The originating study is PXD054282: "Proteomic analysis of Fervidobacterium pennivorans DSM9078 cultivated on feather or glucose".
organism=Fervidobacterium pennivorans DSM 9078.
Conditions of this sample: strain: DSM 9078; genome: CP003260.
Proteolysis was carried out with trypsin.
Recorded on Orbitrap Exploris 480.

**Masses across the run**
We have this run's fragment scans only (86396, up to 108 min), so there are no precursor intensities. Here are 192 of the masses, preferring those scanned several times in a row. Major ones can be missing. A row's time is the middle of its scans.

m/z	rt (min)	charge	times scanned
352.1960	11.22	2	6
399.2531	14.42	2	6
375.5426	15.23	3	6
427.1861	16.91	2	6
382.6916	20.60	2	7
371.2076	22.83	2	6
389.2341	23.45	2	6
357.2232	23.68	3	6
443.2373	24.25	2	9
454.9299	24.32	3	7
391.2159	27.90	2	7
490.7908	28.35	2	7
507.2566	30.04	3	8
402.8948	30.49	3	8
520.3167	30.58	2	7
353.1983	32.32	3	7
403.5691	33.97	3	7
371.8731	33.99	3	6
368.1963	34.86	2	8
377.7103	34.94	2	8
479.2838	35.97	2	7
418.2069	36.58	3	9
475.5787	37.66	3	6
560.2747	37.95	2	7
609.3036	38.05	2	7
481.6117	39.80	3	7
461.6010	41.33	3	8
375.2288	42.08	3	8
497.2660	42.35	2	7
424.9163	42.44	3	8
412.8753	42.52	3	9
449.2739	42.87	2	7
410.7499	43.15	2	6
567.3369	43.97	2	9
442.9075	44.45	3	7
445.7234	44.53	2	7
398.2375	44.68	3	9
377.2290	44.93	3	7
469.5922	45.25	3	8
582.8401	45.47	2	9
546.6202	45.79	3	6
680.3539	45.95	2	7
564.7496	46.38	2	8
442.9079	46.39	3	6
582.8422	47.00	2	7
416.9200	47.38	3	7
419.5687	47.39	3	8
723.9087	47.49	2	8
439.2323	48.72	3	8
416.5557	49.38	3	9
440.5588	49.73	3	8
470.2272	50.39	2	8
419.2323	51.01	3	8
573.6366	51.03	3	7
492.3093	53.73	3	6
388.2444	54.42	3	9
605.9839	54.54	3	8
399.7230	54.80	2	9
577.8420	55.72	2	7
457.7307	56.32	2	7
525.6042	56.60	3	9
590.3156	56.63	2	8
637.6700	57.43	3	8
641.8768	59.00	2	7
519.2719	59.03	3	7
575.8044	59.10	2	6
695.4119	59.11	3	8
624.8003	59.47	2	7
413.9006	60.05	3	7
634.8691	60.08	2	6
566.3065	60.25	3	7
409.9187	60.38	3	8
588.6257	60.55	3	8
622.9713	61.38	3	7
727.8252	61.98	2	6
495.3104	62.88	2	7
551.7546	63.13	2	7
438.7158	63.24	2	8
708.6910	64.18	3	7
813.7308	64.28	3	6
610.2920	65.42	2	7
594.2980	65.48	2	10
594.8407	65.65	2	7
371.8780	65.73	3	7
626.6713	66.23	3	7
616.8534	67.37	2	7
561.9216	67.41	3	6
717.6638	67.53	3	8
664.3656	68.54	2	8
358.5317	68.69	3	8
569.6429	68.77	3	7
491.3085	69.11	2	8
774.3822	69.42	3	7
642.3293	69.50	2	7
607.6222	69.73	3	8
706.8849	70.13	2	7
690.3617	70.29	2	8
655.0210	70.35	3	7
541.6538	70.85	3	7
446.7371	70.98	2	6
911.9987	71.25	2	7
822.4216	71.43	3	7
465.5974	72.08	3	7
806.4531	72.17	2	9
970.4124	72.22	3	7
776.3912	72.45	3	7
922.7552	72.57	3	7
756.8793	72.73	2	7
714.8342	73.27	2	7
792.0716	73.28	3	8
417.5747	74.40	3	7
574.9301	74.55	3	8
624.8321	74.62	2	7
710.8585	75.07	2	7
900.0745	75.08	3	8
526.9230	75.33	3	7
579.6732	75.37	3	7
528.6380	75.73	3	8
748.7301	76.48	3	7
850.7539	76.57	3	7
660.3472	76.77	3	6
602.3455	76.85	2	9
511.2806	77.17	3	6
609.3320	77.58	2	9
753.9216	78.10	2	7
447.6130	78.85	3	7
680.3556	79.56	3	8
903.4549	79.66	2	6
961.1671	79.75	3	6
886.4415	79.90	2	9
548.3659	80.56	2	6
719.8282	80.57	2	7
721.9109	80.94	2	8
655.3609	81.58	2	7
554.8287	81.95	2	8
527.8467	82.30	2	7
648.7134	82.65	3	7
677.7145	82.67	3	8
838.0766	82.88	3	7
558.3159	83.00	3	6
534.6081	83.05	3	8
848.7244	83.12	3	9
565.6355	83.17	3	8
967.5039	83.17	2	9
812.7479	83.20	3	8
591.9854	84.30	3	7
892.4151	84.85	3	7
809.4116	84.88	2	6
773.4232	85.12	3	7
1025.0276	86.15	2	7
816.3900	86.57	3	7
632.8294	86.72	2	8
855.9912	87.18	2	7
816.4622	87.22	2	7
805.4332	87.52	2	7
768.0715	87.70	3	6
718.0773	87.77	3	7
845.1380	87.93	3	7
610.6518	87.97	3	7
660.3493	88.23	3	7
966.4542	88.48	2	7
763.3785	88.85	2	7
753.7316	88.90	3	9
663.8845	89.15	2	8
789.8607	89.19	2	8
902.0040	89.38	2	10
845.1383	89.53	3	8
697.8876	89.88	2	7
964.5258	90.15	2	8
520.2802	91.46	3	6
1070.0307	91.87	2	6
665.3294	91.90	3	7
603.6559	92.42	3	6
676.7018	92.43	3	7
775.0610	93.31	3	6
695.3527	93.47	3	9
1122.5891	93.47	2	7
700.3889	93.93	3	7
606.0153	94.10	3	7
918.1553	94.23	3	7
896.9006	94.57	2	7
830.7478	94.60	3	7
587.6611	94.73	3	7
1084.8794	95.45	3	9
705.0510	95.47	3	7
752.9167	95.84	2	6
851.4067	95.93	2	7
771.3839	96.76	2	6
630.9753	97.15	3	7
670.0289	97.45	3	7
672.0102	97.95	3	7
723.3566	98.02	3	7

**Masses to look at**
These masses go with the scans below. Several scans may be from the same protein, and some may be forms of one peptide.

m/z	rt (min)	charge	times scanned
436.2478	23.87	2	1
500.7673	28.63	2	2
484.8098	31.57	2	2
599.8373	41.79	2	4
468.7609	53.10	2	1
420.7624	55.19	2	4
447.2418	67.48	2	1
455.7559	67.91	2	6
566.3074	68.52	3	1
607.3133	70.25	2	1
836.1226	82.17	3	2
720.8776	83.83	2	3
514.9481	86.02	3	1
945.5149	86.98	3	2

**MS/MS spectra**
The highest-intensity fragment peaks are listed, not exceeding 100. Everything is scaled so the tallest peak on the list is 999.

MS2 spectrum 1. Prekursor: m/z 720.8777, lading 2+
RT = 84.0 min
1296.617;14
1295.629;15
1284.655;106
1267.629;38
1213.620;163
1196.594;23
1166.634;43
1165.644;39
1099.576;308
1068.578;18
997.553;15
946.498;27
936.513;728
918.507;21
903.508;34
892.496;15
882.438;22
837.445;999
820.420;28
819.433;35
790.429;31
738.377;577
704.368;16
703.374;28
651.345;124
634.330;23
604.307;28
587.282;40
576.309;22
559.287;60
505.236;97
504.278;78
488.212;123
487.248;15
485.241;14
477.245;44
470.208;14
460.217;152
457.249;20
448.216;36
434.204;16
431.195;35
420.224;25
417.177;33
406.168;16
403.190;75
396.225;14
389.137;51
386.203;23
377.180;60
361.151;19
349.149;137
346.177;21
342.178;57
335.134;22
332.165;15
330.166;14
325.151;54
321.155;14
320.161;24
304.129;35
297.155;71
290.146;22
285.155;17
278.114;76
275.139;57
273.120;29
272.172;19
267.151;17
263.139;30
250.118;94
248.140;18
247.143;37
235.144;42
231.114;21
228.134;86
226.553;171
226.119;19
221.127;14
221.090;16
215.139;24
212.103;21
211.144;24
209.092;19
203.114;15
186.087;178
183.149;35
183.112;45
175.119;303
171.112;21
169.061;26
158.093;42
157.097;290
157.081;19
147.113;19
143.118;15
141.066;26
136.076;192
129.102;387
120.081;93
Assigned peaks: y1 (175.12) | y2 (290.15) | y4 (504.28) | y5 (651.35) | y6 (738.38) | y7 (837.45) | y8 (936.51) | y9 (1099.58) | y10 (1213.62) | y11 (1284.66) | b2 (157.10) | b3 (228.13) | b4 (342.18) | b5 (505.24) | b6 (604.31) | b7 (703.37) | y1-NH3 (158.09) | y2-NH3 (273.12) | y3-NH3 (386.20) | y4-NH3 (487.25) | y7-H2O (819.43) | y7-NH3 (820.42) | y8-H2O (918.51) | y10-NH3 (1196.59) | y11-NH3 (1267.63) | b4-NH3 (325.15) | b5-NH3 (488.21) | b6-NH3 (587.28) | a2 (129.10) | a5 (477.25) | a6 (576.31) | internal VA-CO (143.12) | internal VA (171.11) | internal AN (186.09) | internal TL (215.14) | internal YV-CO (235.14) | internal NY-CO (250.12) | internal YV (263.14) | internal NY (278.11) | internal VAN (285.16) | internal TLD (330.17) | internal ANY (349.15) | internal NYV (377.18) | internal VANY (448.22) | imm. F (120.08) | imm. Y (136.08)
What it could be:
  GVANYVVSFTLDR	0.99
Source protein: Protein translocase subunit SecD (secD, H9UE72)

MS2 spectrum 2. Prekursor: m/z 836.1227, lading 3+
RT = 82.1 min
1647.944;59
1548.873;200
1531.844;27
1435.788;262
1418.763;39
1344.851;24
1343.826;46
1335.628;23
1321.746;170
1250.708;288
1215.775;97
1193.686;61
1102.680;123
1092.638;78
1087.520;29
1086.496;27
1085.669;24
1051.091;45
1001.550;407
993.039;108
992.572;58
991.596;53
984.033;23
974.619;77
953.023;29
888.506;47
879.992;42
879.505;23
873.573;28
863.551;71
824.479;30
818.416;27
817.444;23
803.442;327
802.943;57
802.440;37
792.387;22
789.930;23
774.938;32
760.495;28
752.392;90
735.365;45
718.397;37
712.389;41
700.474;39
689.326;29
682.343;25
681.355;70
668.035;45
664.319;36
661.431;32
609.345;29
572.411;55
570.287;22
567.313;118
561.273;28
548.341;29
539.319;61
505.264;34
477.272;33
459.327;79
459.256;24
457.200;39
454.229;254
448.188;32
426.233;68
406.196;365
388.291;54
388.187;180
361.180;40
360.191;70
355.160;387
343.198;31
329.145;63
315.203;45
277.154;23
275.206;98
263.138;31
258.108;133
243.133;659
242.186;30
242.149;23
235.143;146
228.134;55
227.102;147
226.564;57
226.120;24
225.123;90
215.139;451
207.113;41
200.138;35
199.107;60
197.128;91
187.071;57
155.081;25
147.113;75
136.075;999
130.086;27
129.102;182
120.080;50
Assigned peaks: y1 (147.11) | y2 (275.21) | y3 (388.29) | y4 (459.33) | y5 (572.41) | y6 (700.47) | y8 (991.60) | y9 (1092.64) | y10 (1193.69) | y11 (1250.71) | y12 (1321.75) | y13 (1435.79) | y13++ (718.40) | y14 (1548.87) | y14++ (774.94) | y15 (1647.94) | y15++ (824.48) | y16++ (888.51) | y17++ (953.02) | y18++ (1001.55) | y19++ (1051.09) | b2 (243.13) | b3 (406.20) | b4 (505.26) | y1-H2O (129.10) | y1-NH3 (130.09) | y13-NH3 (1418.76) | y14-NH3 (1531.84) | y16-H2O++ (879.51) | y16-NH3++ (879.99) | y18-NH3++ (993.04) | b2-H2O (225.12) | b3-H2O (388.19) | a2 (215.14) | a4 (477.27) | internal VP (197.13) | internal PE-CO (199.11) | internal QV-CO (200.14) | internal PE (227.10) | internal QV (228.13) | internal YV-CO (235.14) | internal QL (242.15) | internal LK (242.19) | internal EQ (258.11) | internal YV (263.14) | internal LY (277.15) | internal PEQ (355.16) | internal YVP (360.19) | internal VPEQ (454.23) | internal PEQVL (567.31) | internal PEQVLN (681.36) | imm. Y (136.08)
What it could be:
  ELYVPEQVLNAGTTQYQLALKK	0.99
Source protein: Protein translocase subunit SecD (secD, H9UE72)

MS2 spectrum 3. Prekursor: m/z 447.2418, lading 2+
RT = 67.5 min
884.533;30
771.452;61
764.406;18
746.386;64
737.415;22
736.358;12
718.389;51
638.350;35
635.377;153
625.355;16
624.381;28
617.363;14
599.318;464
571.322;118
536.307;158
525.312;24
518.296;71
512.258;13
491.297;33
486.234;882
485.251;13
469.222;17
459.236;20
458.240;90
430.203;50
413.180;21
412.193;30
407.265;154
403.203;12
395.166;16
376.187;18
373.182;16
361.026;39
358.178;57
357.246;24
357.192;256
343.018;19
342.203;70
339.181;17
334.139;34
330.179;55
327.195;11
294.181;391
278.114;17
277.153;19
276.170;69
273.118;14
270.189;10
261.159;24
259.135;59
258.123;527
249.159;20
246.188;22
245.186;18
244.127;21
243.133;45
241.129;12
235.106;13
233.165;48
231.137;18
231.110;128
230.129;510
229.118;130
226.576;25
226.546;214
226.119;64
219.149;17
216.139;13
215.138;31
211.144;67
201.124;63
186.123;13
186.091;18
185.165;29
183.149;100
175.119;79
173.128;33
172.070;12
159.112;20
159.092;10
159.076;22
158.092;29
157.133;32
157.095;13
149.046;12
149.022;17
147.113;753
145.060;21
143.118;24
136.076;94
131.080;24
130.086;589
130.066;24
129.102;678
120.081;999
Assigned peaks: y1 (147.11) | y2 (294.18) | y3 (407.27) | y4 (536.31) | y5 (635.38) | b3 (358.18) | y1-H2O (129.10) | y1-NH3 (130.09) | y2-H2O (276.17) | y2-NH3 (277.15) | y4-H2O (518.30) | y5-H2O (617.36) | a2 (231.11) | a3 (330.18) | internal VEL (342.20) | internal FVE (376.19) | imm. F (120.08)
What it could be:
  [Gln->pyro-Glu]-QFVELFK	0.98
Source protein: Protein translocase subunit SecD (secD, H9UE72)
Further peaks fit a co-eluting peptide: GSVIPLFVHQIK, 3+, precursor 446.60. Ions: b2 (145.06) | b3 (244.13) | y4 (525.31) | y5 (624.38) | y6 (771.45) | y7 (884.53)

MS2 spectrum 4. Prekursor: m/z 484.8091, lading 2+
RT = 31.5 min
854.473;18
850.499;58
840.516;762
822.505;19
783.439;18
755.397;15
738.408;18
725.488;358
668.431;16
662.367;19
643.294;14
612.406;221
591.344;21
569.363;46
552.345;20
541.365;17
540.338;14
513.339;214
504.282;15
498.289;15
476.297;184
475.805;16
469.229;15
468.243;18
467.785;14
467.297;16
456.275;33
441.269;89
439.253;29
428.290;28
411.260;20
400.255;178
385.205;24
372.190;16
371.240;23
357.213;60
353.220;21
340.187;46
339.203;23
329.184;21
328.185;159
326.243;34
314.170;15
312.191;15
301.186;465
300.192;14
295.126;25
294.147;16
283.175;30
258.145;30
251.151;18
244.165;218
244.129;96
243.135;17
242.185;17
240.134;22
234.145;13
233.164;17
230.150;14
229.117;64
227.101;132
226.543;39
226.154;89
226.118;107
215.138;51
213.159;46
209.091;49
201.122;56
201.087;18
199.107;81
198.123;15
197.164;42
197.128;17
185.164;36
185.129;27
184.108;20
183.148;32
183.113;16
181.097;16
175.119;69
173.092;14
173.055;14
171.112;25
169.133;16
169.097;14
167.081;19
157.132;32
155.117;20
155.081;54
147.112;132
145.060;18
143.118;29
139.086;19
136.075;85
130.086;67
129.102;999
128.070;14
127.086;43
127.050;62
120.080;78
Assigned peaks: y1 (147.11) | y2 (244.17) | y3 (301.19) | y4 (400.26) | y5 (513.34) | y6 (612.41) | y7 (725.49) | y8 (840.52) | b2 (244.13) | b3 (357.21) | b4 (456.28) | b5 (569.36) | b6 (668.43) | b8 (822.51) | y1-H2O (129.10) | y1-NH3 (130.09) | y2-H2O (226.15) | y3-H2O (283.18) | b2-H2O (226.12) | b2-NH3 (227.10) | b3-H2O (339.20) | b3-NH3 (340.19) | b4-NH3 (439.25) | a5 (541.37) | p-H2O++ (475.81) | p-NH3++ (476.30) | internal GP-CO (127.09) | internal GP (155.08) | internal LV-CO (185.16) | internal DL-CO (201.12) | internal LV (213.16) | internal DL (229.12) | internal LVL (326.24) | internal DLV (328.19) | internal DLVL (441.27)
What it could be:
  KDLVLVGPK	0.99
Source protein: Protein translocase subunit SecD (secD, H9UE72)

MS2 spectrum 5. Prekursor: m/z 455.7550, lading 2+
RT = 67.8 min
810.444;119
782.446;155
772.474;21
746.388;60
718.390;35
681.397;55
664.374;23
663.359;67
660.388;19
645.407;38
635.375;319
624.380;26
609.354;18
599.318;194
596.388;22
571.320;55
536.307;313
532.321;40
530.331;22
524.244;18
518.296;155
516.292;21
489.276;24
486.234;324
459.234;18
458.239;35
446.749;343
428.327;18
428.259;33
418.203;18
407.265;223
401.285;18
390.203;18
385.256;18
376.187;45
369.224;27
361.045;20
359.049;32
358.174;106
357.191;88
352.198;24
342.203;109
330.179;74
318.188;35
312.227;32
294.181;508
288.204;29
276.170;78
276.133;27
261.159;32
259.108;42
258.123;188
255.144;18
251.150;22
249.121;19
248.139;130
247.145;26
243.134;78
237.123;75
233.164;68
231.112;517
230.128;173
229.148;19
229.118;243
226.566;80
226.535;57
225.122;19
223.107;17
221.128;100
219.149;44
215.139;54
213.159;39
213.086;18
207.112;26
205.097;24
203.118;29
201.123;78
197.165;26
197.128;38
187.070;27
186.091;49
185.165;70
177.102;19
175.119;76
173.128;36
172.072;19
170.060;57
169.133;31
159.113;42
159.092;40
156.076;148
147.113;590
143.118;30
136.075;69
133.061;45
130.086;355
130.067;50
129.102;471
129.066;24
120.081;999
Compared with scan 3, the neutral mass is about 17.03 Da heavier. Shared peaks include that scan's y1, y2, y3, y4 and y5.
Assigned peaks: y1 (147.11) | y2 (294.18) | y3 (407.27) | y4 (536.31) | y5 (635.38) | y5++ (318.19) | y6 (782.45) | b2 (276.13) | y1-H2O (129.10) | y1-NH3 (130.09) | y2-H2O (276.17) | y4-H2O (518.30) | b2-H2O (258.12) | b2-NH3 (259.11) | b3-H2O (357.19) | b3-NH3 (358.17) | b4-H2O (486.23) | b5-H2O (599.32) | b6-H2O (746.39) | a2 (248.14) | p-H2O++ (446.75) | internal VE-CO (201.12) | internal EL-CO (215.14) | internal FV-CO (219.15) | internal EL-H2O (225.12) | internal VE (229.12) | internal LF-CO (233.16) | internal EL (243.13) | internal FV (247.15) | internal LF (261.16) | internal VEL (342.20) | internal FVE (376.19) | internal ELF (390.20) | imm. F (120.08)
What it could be:
  QFVELFK	0.99
Source protein: Protein translocase subunit SecD (secD, H9UE72)

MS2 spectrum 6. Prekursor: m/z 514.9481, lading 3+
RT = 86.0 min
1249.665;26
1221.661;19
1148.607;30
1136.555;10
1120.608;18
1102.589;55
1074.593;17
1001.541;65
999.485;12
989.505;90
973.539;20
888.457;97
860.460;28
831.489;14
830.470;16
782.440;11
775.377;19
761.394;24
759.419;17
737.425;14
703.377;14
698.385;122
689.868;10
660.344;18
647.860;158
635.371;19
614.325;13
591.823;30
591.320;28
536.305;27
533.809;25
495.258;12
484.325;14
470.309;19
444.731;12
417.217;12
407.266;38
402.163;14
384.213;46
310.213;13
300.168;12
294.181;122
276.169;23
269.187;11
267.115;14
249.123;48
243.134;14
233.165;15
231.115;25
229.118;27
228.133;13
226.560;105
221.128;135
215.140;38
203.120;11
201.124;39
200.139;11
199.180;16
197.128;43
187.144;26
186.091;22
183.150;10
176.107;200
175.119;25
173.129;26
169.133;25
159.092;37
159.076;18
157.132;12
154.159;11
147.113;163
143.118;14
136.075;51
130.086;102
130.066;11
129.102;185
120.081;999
Compared with scan 5, this peptide measures about 632.33 Da heavier. Recurring here: scan 5's y1, y2, y3, y4, y5 and y6.
Assigned peaks: y1 (147.11) | y2 (294.18) | y3 (407.27) | y4 (536.31) | y5 (635.37) | y6 (782.44) | y8++ (533.81) | y9++ (591.32) | y10++ (647.86) | y11++ (698.39) | b2 (249.12) | b6 (761.39) | b10 (1249.67) | y1-H2O (129.10) | y1-NH3 (130.09) | y2-H2O (276.17) | b2-H2O (231.12) | b8-H2O++ (495.26) | b11-H2O++ (689.87) | a2 (221.13) | a10 (1221.66) | internal TL-CO (187.14) | internal TL-H2O (197.13) | internal LD-CO (201.12) | internal TL (215.14) | internal LD (229.12) | internal EL (243.13) | imm. F (120.08) | y9++ iso1 (591.82)
What it could be:
  FTLDRQFVELFK	0.99
Source protein: Protein translocase subunit SecD (secD, H9UE72)

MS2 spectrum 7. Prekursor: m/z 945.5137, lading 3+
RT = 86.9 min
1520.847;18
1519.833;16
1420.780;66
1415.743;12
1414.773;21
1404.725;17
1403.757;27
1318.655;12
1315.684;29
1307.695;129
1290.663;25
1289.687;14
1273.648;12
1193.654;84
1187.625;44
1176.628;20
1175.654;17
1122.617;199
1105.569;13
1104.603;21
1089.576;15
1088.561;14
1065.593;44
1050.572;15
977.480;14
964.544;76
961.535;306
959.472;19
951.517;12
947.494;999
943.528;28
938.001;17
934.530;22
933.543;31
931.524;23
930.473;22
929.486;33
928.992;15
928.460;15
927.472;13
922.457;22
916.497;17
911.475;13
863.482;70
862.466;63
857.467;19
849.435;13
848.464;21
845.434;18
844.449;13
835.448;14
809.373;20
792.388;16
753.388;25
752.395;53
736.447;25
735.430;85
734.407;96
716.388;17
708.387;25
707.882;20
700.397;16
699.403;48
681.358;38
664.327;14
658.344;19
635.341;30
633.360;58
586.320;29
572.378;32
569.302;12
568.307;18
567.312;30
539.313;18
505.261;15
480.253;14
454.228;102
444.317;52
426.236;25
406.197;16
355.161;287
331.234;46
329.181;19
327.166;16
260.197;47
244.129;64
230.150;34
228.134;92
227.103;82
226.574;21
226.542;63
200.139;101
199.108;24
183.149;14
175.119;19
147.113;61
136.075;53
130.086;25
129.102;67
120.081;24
Assigned peaks: y1 (147.11) | y2 (260.20) | y3 (331.23) | y4 (444.32) | y5 (572.38) | y8 (964.54) | y9 (1065.59) | y10 (1122.62) | y11 (1193.65) | y12 (1307.70) | y13 (1420.78) | y14 (1519.83) | b2 (228.13) | b3 (329.18) | b5 (586.32) | b6 (699.40) | b7 (862.47) | b8 (961.54) | b10 (1187.63) | b11 (1315.68) | b11++ (658.34) | b12 (1414.77) | b12++ (707.88) | y1-H2O (129.10) | y1-NH3 (130.09) | y10-H2O (1104.60) | y11-H2O (1175.65) | y11-NH3 (1176.63) | y12-H2O (1289.69) | y12-NH3 (1290.66) | y13-NH3 (1403.76) | y17-NH3++ (928.99) | b5-H2O (568.31) | b7-H2O (844.45) | b7-NH3 (845.43) | b8-H2O (943.53) | a2 (200.14) | a8 (933.54) | internal PE-CO (199.11) | internal PE (227.10) | internal TK (230.15) | internal PEQ (355.16) | internal ELY (406.20) | internal VPEQ (454.23) | internal ELYV (505.26) | internal PEQVL (567.31) | internal PEQVLN (681.36) | imm. Y (136.08) | b12++ iso1 (708.39) | y14 iso1 (1520.85)
What it could be:
  NITKELYVPEQVLNAGTTQYQLALK	0.99
Source protein: Protein translocase subunit SecD (secD, H9UE72)

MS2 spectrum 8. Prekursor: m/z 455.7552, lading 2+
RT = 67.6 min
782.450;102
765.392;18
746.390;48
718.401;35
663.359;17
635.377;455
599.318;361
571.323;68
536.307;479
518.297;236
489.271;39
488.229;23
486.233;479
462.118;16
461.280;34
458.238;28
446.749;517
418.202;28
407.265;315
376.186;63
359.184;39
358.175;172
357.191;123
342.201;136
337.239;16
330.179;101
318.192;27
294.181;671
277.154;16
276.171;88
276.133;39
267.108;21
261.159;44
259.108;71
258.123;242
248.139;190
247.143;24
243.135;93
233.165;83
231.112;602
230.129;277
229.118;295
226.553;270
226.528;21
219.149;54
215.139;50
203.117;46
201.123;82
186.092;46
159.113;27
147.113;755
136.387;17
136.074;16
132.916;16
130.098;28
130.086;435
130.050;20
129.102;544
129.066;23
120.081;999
The same precursor as scan 5 and at about the same time. Recurring here: that scan's b2, y1, y2, y3, y4, y5, y5++ and y6.
Assigned peaks: y1 (147.11) | y2 (294.18) | y3 (407.27) | y4 (536.31) | y5 (635.38) | y5++ (318.19) | y6 (782.45) | b2 (276.13) | y1-H2O (129.10) | y1-NH3 (130.09) | y2-H2O (276.17) | y2-NH3 (277.15) | y4-H2O (518.30) | b2-H2O (258.12) | b2-NH3 (259.11) | b3-H2O (357.19) | b3-NH3 (358.18) | b4-H2O (486.23) | b5-H2O (599.32) | b6-H2O (746.39) | a2 (248.14) | p-H2O++ (446.75) | internal VE-CO (201.12) | internal EL-CO (215.14) | internal FV-CO (219.15) | internal VE (229.12) | internal LF-CO (233.17) | internal EL (243.14) | internal FV (247.14) | internal LF (261.16) | internal VEL (342.20) | internal FVE (376.19) | internal FVEL (489.27) | imm. F (120.08)
What it could be:
  QFVELFK	0.99
Source protein: Protein translocase subunit SecD (secD, H9UE72)

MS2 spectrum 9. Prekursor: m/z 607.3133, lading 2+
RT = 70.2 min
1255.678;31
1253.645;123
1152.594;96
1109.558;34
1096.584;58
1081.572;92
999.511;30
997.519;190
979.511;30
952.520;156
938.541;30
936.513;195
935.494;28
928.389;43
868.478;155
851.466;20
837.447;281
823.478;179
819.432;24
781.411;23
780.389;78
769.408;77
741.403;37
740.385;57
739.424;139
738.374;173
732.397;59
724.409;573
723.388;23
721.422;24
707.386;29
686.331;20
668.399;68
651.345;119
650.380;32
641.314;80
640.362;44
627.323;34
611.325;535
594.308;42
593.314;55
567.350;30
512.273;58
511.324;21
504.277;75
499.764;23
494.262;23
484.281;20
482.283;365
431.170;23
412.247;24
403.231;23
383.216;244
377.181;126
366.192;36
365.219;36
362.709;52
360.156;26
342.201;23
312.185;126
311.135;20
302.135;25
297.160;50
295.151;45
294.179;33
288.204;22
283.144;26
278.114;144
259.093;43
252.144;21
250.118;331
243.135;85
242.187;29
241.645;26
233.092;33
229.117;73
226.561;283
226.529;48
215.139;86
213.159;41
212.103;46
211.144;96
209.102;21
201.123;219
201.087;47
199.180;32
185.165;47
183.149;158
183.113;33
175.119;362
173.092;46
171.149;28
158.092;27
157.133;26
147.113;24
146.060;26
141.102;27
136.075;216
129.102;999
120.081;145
Against scan 1, this peptide measures about 227.13 Da lighter. Recurring here: that scan's y1, y4, y5, y6, y7 and y8. Moved by the same mass: scan 1's b5 to 278.11 (b2 here), b6 to 377.18 (b3 here).
Assigned peaks: y1 (175.12) | y3 (403.23) | y4 (504.28) | y5 (651.35) | y6 (738.37) | y7 (837.45) | y8 (936.51) | b2 (278.11) | b3 (377.18) | y1-NH3 (158.09) | y7-H2O (819.43) | y9-H2O (1081.57) | b3-NH3 (360.16) | a2 (250.12) | imm. F (120.08) | imm. Y (136.08)
What it could be:
  NYVVSFTLDR	0.99
Source protein: Protein translocase subunit SecD (secD, H9UE72)

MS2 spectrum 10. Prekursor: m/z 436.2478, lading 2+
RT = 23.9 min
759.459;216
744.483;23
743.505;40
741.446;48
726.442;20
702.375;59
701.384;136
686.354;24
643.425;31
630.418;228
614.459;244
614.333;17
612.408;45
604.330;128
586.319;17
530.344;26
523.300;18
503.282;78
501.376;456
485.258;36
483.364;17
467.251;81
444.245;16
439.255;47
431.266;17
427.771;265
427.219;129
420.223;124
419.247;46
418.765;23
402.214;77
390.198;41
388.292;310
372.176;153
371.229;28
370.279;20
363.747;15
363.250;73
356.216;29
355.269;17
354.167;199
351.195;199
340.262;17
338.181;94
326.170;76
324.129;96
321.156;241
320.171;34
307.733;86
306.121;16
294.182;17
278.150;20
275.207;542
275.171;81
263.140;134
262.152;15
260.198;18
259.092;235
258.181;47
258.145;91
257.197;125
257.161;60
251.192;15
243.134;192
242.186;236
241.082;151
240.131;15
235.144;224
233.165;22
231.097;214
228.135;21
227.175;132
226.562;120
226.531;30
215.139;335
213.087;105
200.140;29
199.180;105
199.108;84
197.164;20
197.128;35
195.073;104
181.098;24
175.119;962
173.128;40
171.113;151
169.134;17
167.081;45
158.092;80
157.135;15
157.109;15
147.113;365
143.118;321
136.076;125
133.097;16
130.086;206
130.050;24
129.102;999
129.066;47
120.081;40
Assigned peaks: y1 (147.11) | y2 (275.17) | y3 (390.20) | y4 (503.28) | y5 (604.33) | y6 (701.38) | y6++ (351.20) | b2 (171.11) | y1-H2O (129.10) | y1-NH3 (130.09) | y2-H2O (257.16) | y2-NH3 (258.15) | y5-H2O (586.32) | a2 (143.12)
What it could be:
  AVPTIDQK	0.99
Source protein: Protein translocase subunit SecD (secD, H9UE72)

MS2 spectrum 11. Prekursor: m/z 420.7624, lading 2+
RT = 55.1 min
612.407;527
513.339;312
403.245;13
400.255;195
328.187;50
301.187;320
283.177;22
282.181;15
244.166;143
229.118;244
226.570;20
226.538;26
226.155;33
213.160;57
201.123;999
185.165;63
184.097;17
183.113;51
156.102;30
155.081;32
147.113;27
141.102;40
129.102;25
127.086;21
Against scan 4, the neutral mass is about 128.09 Da lighter. Shared peaks include that scan's y1, y2, y3, y4, y5 and y6. Moved by the same mass: scan 4's b3 to 229.12 (b2 here), b4 to 328.19 (b3 here).
Assigned peaks: y1 (147.11) | y2 (244.17) | y3 (301.19) | y4 (400.26) | y5 (513.34) | y6 (612.41) | b2 (229.12) | b3 (328.19) | y1-H2O (129.10) | y2-H2O (226.16) | y3-H2O (283.18) | a2 (201.12) | internal GP-CO (127.09) | internal GP (155.08) | internal LV-CO (185.17) | internal LV (213.16)
What it could be:
  DLVLVGPK	0.99
Source protein: Protein translocase subunit SecD (secD, H9UE72)

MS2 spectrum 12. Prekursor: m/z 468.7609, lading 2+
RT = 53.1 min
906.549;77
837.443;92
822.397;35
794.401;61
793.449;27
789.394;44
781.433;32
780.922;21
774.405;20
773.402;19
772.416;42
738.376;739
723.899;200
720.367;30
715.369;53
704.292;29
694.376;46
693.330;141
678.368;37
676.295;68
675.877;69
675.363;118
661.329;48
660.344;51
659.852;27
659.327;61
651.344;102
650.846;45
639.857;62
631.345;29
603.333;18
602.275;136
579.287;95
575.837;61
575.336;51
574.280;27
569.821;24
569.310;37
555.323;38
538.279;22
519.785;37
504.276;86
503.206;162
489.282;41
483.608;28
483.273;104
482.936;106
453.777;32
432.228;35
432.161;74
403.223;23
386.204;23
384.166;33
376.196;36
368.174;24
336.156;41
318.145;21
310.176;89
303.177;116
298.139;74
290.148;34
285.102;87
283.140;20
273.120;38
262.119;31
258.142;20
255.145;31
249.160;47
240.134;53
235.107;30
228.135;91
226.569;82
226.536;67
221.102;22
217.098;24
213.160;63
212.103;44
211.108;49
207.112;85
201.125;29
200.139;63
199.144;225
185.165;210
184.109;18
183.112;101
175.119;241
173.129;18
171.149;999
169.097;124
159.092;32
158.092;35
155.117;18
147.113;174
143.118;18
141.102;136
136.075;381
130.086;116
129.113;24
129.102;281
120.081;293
Relative to scan 9, this peptide measures about 277.10 Da lighter. The peaks in common include scan 9's y1, y4, y5, y6 and y7.
Assigned peaks: y1 (175.12) | y2 (290.15) | y4 (504.28) | y5 (651.34) | y6 (738.38) | y7 (837.44) | b2 (199.14) | y1-NH3 (158.09) | y2-NH3 (273.12) | y3-NH3 (386.20) | y6-H2O (720.37) | a2 (171.15) | internal SFT-H2O (318.15) | internal SFT (336.16) | imm. F (120.08) | imm. R (129.11)
What it could be:
  VVSFTLDR	0.99
Source protein: Protein translocase subunit SecD (secD, H9UE72)

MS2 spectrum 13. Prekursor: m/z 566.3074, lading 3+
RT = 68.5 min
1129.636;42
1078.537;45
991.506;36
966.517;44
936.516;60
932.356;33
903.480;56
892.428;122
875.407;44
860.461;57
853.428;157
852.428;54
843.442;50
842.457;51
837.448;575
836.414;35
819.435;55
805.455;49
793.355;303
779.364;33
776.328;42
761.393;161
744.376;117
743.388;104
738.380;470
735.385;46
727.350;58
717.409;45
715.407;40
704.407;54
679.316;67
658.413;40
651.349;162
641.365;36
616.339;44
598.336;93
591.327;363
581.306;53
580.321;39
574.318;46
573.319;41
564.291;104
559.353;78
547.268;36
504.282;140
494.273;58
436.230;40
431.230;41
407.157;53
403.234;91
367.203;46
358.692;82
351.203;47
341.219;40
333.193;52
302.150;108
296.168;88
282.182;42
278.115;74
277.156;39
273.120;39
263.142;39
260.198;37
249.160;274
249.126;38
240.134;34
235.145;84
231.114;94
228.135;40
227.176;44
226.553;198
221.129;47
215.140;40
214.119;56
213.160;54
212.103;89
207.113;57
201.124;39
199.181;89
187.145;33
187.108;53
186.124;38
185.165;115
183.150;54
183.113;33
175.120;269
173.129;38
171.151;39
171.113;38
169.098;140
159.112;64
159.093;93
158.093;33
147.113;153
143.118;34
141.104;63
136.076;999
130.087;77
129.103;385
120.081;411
Relative to scan 1, this peptide measures about 256.16 Da heavier. Shared peaks include scan 1's y1, y4, y5, y6, y7 and y8. Shifted by that mass: scan 1's b4 to 598.34 (b6 here), b5 to 761.39 (b7 here), b6 to 860.46 (b8 here).
Assigned peaks: y1 (175.12) | y3 (403.23) | y4 (504.28) | y5 (651.35) | y6 (738.38) | y7 (837.45) | y8 (936.52) | b6 (598.34) | b7 (761.39) | b8 (860.46) | y1-NH3 (158.09) | y2-NH3 (273.12) | y7-H2O (819.44) | b2-NH3 (240.13) | b2-H2O++ (120.08) | b3-H2O (296.17) | b6-H2O (580.32) | b6-NH3 (581.31) | b7-H2O (743.39) | b7-NH3 (744.38) | b8-H2O (842.46) | b8-NH3 (843.44) | internal VA-CO (143.12) | internal VS-CO (159.11) | internal VS-H2O (169.10) | internal VA (171.11) | internal KG (186.12) | internal VS (187.11) | internal TL-CO (187.15) | internal TL (215.14) | internal FT-CO (221.13) | internal GVA (228.14) | internal FT-H2O (231.11) | internal YV-CO (235.15) | internal FT (249.13) | internal YV (263.14) | internal NY (278.12) | imm. Y (136.08)
What it could be:
  QKGVANYVVSFTLDR	0.99
Source protein: Protein translocase subunit SecD (secD, H9UE72)

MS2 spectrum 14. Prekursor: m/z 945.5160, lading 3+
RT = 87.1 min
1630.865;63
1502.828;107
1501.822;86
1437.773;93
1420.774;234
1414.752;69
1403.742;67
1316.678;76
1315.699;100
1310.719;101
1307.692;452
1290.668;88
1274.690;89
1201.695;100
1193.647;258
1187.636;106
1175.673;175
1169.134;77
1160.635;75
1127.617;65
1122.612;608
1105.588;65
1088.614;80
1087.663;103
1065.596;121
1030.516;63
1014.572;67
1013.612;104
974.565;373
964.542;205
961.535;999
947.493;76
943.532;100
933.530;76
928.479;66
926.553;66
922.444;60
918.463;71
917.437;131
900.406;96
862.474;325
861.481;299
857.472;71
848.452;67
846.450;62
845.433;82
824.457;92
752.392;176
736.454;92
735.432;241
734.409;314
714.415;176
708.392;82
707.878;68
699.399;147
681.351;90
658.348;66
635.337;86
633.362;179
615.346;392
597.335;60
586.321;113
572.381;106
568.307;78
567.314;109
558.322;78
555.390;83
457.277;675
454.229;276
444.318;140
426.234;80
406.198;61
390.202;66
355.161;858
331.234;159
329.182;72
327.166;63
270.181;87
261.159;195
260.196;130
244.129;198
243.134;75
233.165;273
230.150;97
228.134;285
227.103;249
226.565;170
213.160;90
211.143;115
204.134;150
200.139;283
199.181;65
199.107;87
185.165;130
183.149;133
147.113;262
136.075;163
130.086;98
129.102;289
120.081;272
The same precursor as scan 7 and at about the same time. The peaks in common include that scan's y4, y5, y8, y9, y10, y11, y12 and y13.
Assigned peaks: y1 (147.11) | y2 (260.20) | y3 (331.23) | y4 (444.32) | y5 (572.38) | y6 (735.43) | y8 (964.54) | y9 (1065.60) | y10 (1122.61) | y11 (1193.65) | y11++ (597.34) | y12 (1307.69) | y13 (1420.77) | y15++ (824.46) | b2 (228.13) | b3 (329.18) | b4 (457.28) | b5 (586.32) | b6 (699.40) | b7 (862.47) | b8 (961.54) | b10 (1187.64) | b11 (1315.70) | b11++ (658.35) | b12 (1414.75) | b12++ (707.88) | y1-H2O (129.10) | y1-NH3 (130.09) | y10-NH3 (1105.59) | y12-NH3 (1290.67) | y13-NH3 (1403.74) | y14-H2O (1501.82) | y14-NH3 (1502.83) | y15-NH3 (1630.87) | b5-H2O (568.31) | b7-NH3 (845.43) | b8-H2O (943.53) | b15-NH3++ (848.45) | a2 (200.14) | a5 (558.32) | internal VL-CO (185.17) | internal PE-CO (199.11) | internal VL (213.16) | internal PE (227.10) | internal TK (230.15) | internal EL (243.13) | internal PEQ (355.16) | internal ELY (406.20) | internal VPEQ (454.23) | internal PEQVL (567.31) | internal PEQVLN (681.35) | imm. Y (136.08)
What it could be:
  NITKELYVPEQVLNAGTTQYQLALK	0.99
Source protein: Protein translocase subunit SecD (secD, H9UE72)

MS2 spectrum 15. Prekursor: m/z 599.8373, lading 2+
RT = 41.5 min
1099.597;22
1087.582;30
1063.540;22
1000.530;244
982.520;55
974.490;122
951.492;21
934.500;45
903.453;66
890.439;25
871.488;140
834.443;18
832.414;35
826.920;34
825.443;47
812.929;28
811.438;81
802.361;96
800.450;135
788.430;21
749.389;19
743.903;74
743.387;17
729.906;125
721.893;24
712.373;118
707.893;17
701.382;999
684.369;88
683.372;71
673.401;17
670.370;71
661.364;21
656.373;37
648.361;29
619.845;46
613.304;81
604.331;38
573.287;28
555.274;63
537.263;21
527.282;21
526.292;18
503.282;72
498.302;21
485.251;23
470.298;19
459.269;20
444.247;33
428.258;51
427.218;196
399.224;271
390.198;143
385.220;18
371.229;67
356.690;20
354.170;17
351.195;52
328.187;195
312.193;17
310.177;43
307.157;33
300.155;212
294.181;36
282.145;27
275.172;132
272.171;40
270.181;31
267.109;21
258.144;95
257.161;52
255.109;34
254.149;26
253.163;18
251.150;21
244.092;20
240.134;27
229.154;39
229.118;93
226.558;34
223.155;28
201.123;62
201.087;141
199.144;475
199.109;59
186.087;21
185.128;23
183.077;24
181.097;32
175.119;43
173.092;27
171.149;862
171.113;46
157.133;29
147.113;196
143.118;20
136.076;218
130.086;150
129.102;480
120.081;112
Against scan 10, this peptide measures about 327.18 Da heavier. Shared peaks include that scan's y1, y2, y3, y4, y5, y6 and y6++.
Assigned peaks: y1 (147.11) | y2 (275.17) | y3 (390.20) | y4 (503.28) | y5 (604.33) | y6 (701.38) | y6++ (351.20) | y7 (800.45) | y8 (871.49) | y9 (1000.53) | y10 (1099.60) | b2 (199.14) | b3 (328.19) | b4 (399.22) | y1-H2O (129.10) | y1-NH3 (130.09) | y2-H2O (257.16) | y2-NH3 (258.14) | y6-H2O (683.37) | y9-H2O (982.52) | b3-H2O (310.18) | a2 (171.15) | a4 (371.23) | internal AV-CO (143.12) | internal AV (171.11) | internal EA-CO (173.09) | internal PT-H2O (181.10) | internal EA-H2O (183.08) | internal PT (199.11) | internal EA (201.09) | internal VE-CO (201.12) | internal VE (229.12) | internal DQ (244.09) | internal VEA-H2O (282.15) | internal PTI-H2O (294.18) | internal VEA (300.16) | internal PTI (312.19) | internal PTID (427.22) | internal PTIDQ (555.27)
What it could be:
  VVEAVPTIDQK	0.99
Source protein: Protein translocase subunit SecD (secD, H9UE72)
Further peaks fit a co-eluting peptide: QRAEQVIAAAEREAEK, 3+, precursor 600.32. Ions: b5 (613.30) | b6 (712.37) | y7 (832.41) | y8 (903.45) | y9 (974.49)

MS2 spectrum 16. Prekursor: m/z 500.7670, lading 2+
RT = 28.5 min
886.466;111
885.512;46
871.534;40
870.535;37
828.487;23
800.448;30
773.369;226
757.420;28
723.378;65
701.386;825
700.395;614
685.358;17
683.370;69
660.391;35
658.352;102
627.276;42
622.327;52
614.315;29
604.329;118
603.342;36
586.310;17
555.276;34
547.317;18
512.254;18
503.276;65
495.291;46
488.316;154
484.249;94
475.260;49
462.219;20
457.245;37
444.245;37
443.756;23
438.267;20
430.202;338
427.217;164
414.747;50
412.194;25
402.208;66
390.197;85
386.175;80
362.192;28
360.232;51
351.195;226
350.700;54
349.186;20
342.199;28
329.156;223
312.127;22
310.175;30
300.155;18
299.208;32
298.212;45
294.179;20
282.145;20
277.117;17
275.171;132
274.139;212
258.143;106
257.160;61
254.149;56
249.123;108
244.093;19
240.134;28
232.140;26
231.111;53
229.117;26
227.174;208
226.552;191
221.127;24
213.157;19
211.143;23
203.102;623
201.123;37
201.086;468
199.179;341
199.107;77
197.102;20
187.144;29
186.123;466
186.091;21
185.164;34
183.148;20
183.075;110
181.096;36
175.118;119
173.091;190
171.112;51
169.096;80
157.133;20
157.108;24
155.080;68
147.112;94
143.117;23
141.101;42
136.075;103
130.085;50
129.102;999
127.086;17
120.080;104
Compared with scan 10, this peptide measures about 129.04 Da heavier. Shared peaks include scan 10's y1, y2, y3, y4, y5, y6 and y6++. Moved by the same mass: that scan's b2 to 300.16 (b3 here).
Assigned peaks: y1 (147.11) | y2 (275.17) | y3 (390.20) | y4 (503.28) | y5 (604.33) | y6 (701.39) | y6++ (351.20) | y7 (800.45) | b2 (201.09) | b3 (300.16) | y1-H2O (129.10) | y1-NH3 (130.09) | y2-H2O (257.16) | y2-NH3 (258.14) | y6-H2O (683.37) | b2-H2O (183.08) | b3-H2O (282.15) | a2 (173.09) | internal PTID (427.22) | internal PTIDQ (555.28)
What it could be:
  EAVPTIDQK	0.99
Source protein: Protein translocase subunit SecD (secD, H9UE72)

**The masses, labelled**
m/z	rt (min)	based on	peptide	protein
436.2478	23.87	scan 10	AVPTIDQK	secD
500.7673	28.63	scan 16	EAVPTIDQK	secD
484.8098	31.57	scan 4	KDLVLVGPK	secD
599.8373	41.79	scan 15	VVEAVPTIDQK	secD
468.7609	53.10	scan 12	VVSFTLDR	secD
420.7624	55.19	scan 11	DLVLVGPK	secD
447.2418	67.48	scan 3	[Gln->pyro-Glu]-QFVELFK	secD
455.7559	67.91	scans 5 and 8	QFVELFK	secD
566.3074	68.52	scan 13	QKGVANYVVSFTLDR	secD
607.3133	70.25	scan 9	NYVVSFTLDR	secD
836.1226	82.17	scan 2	ELYVPEQVLNAGTTQYQLALKK	secD
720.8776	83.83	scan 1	GVANYVVSFTLDR	secD
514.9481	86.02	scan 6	FTLDRQFVELFK	secD
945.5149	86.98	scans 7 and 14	NITKELYVPEQVLNAGTTQYQLALK	secD

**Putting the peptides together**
- Scans 1, 2, 3, 4, 5, 6, 7, 8, 9, 10, 11, 12, 13, 14, 15 and 16: 13 peptides of Protein translocase subunit SecD (secD, H9UE72). These scans cover residues 174-239 of its 474 residues.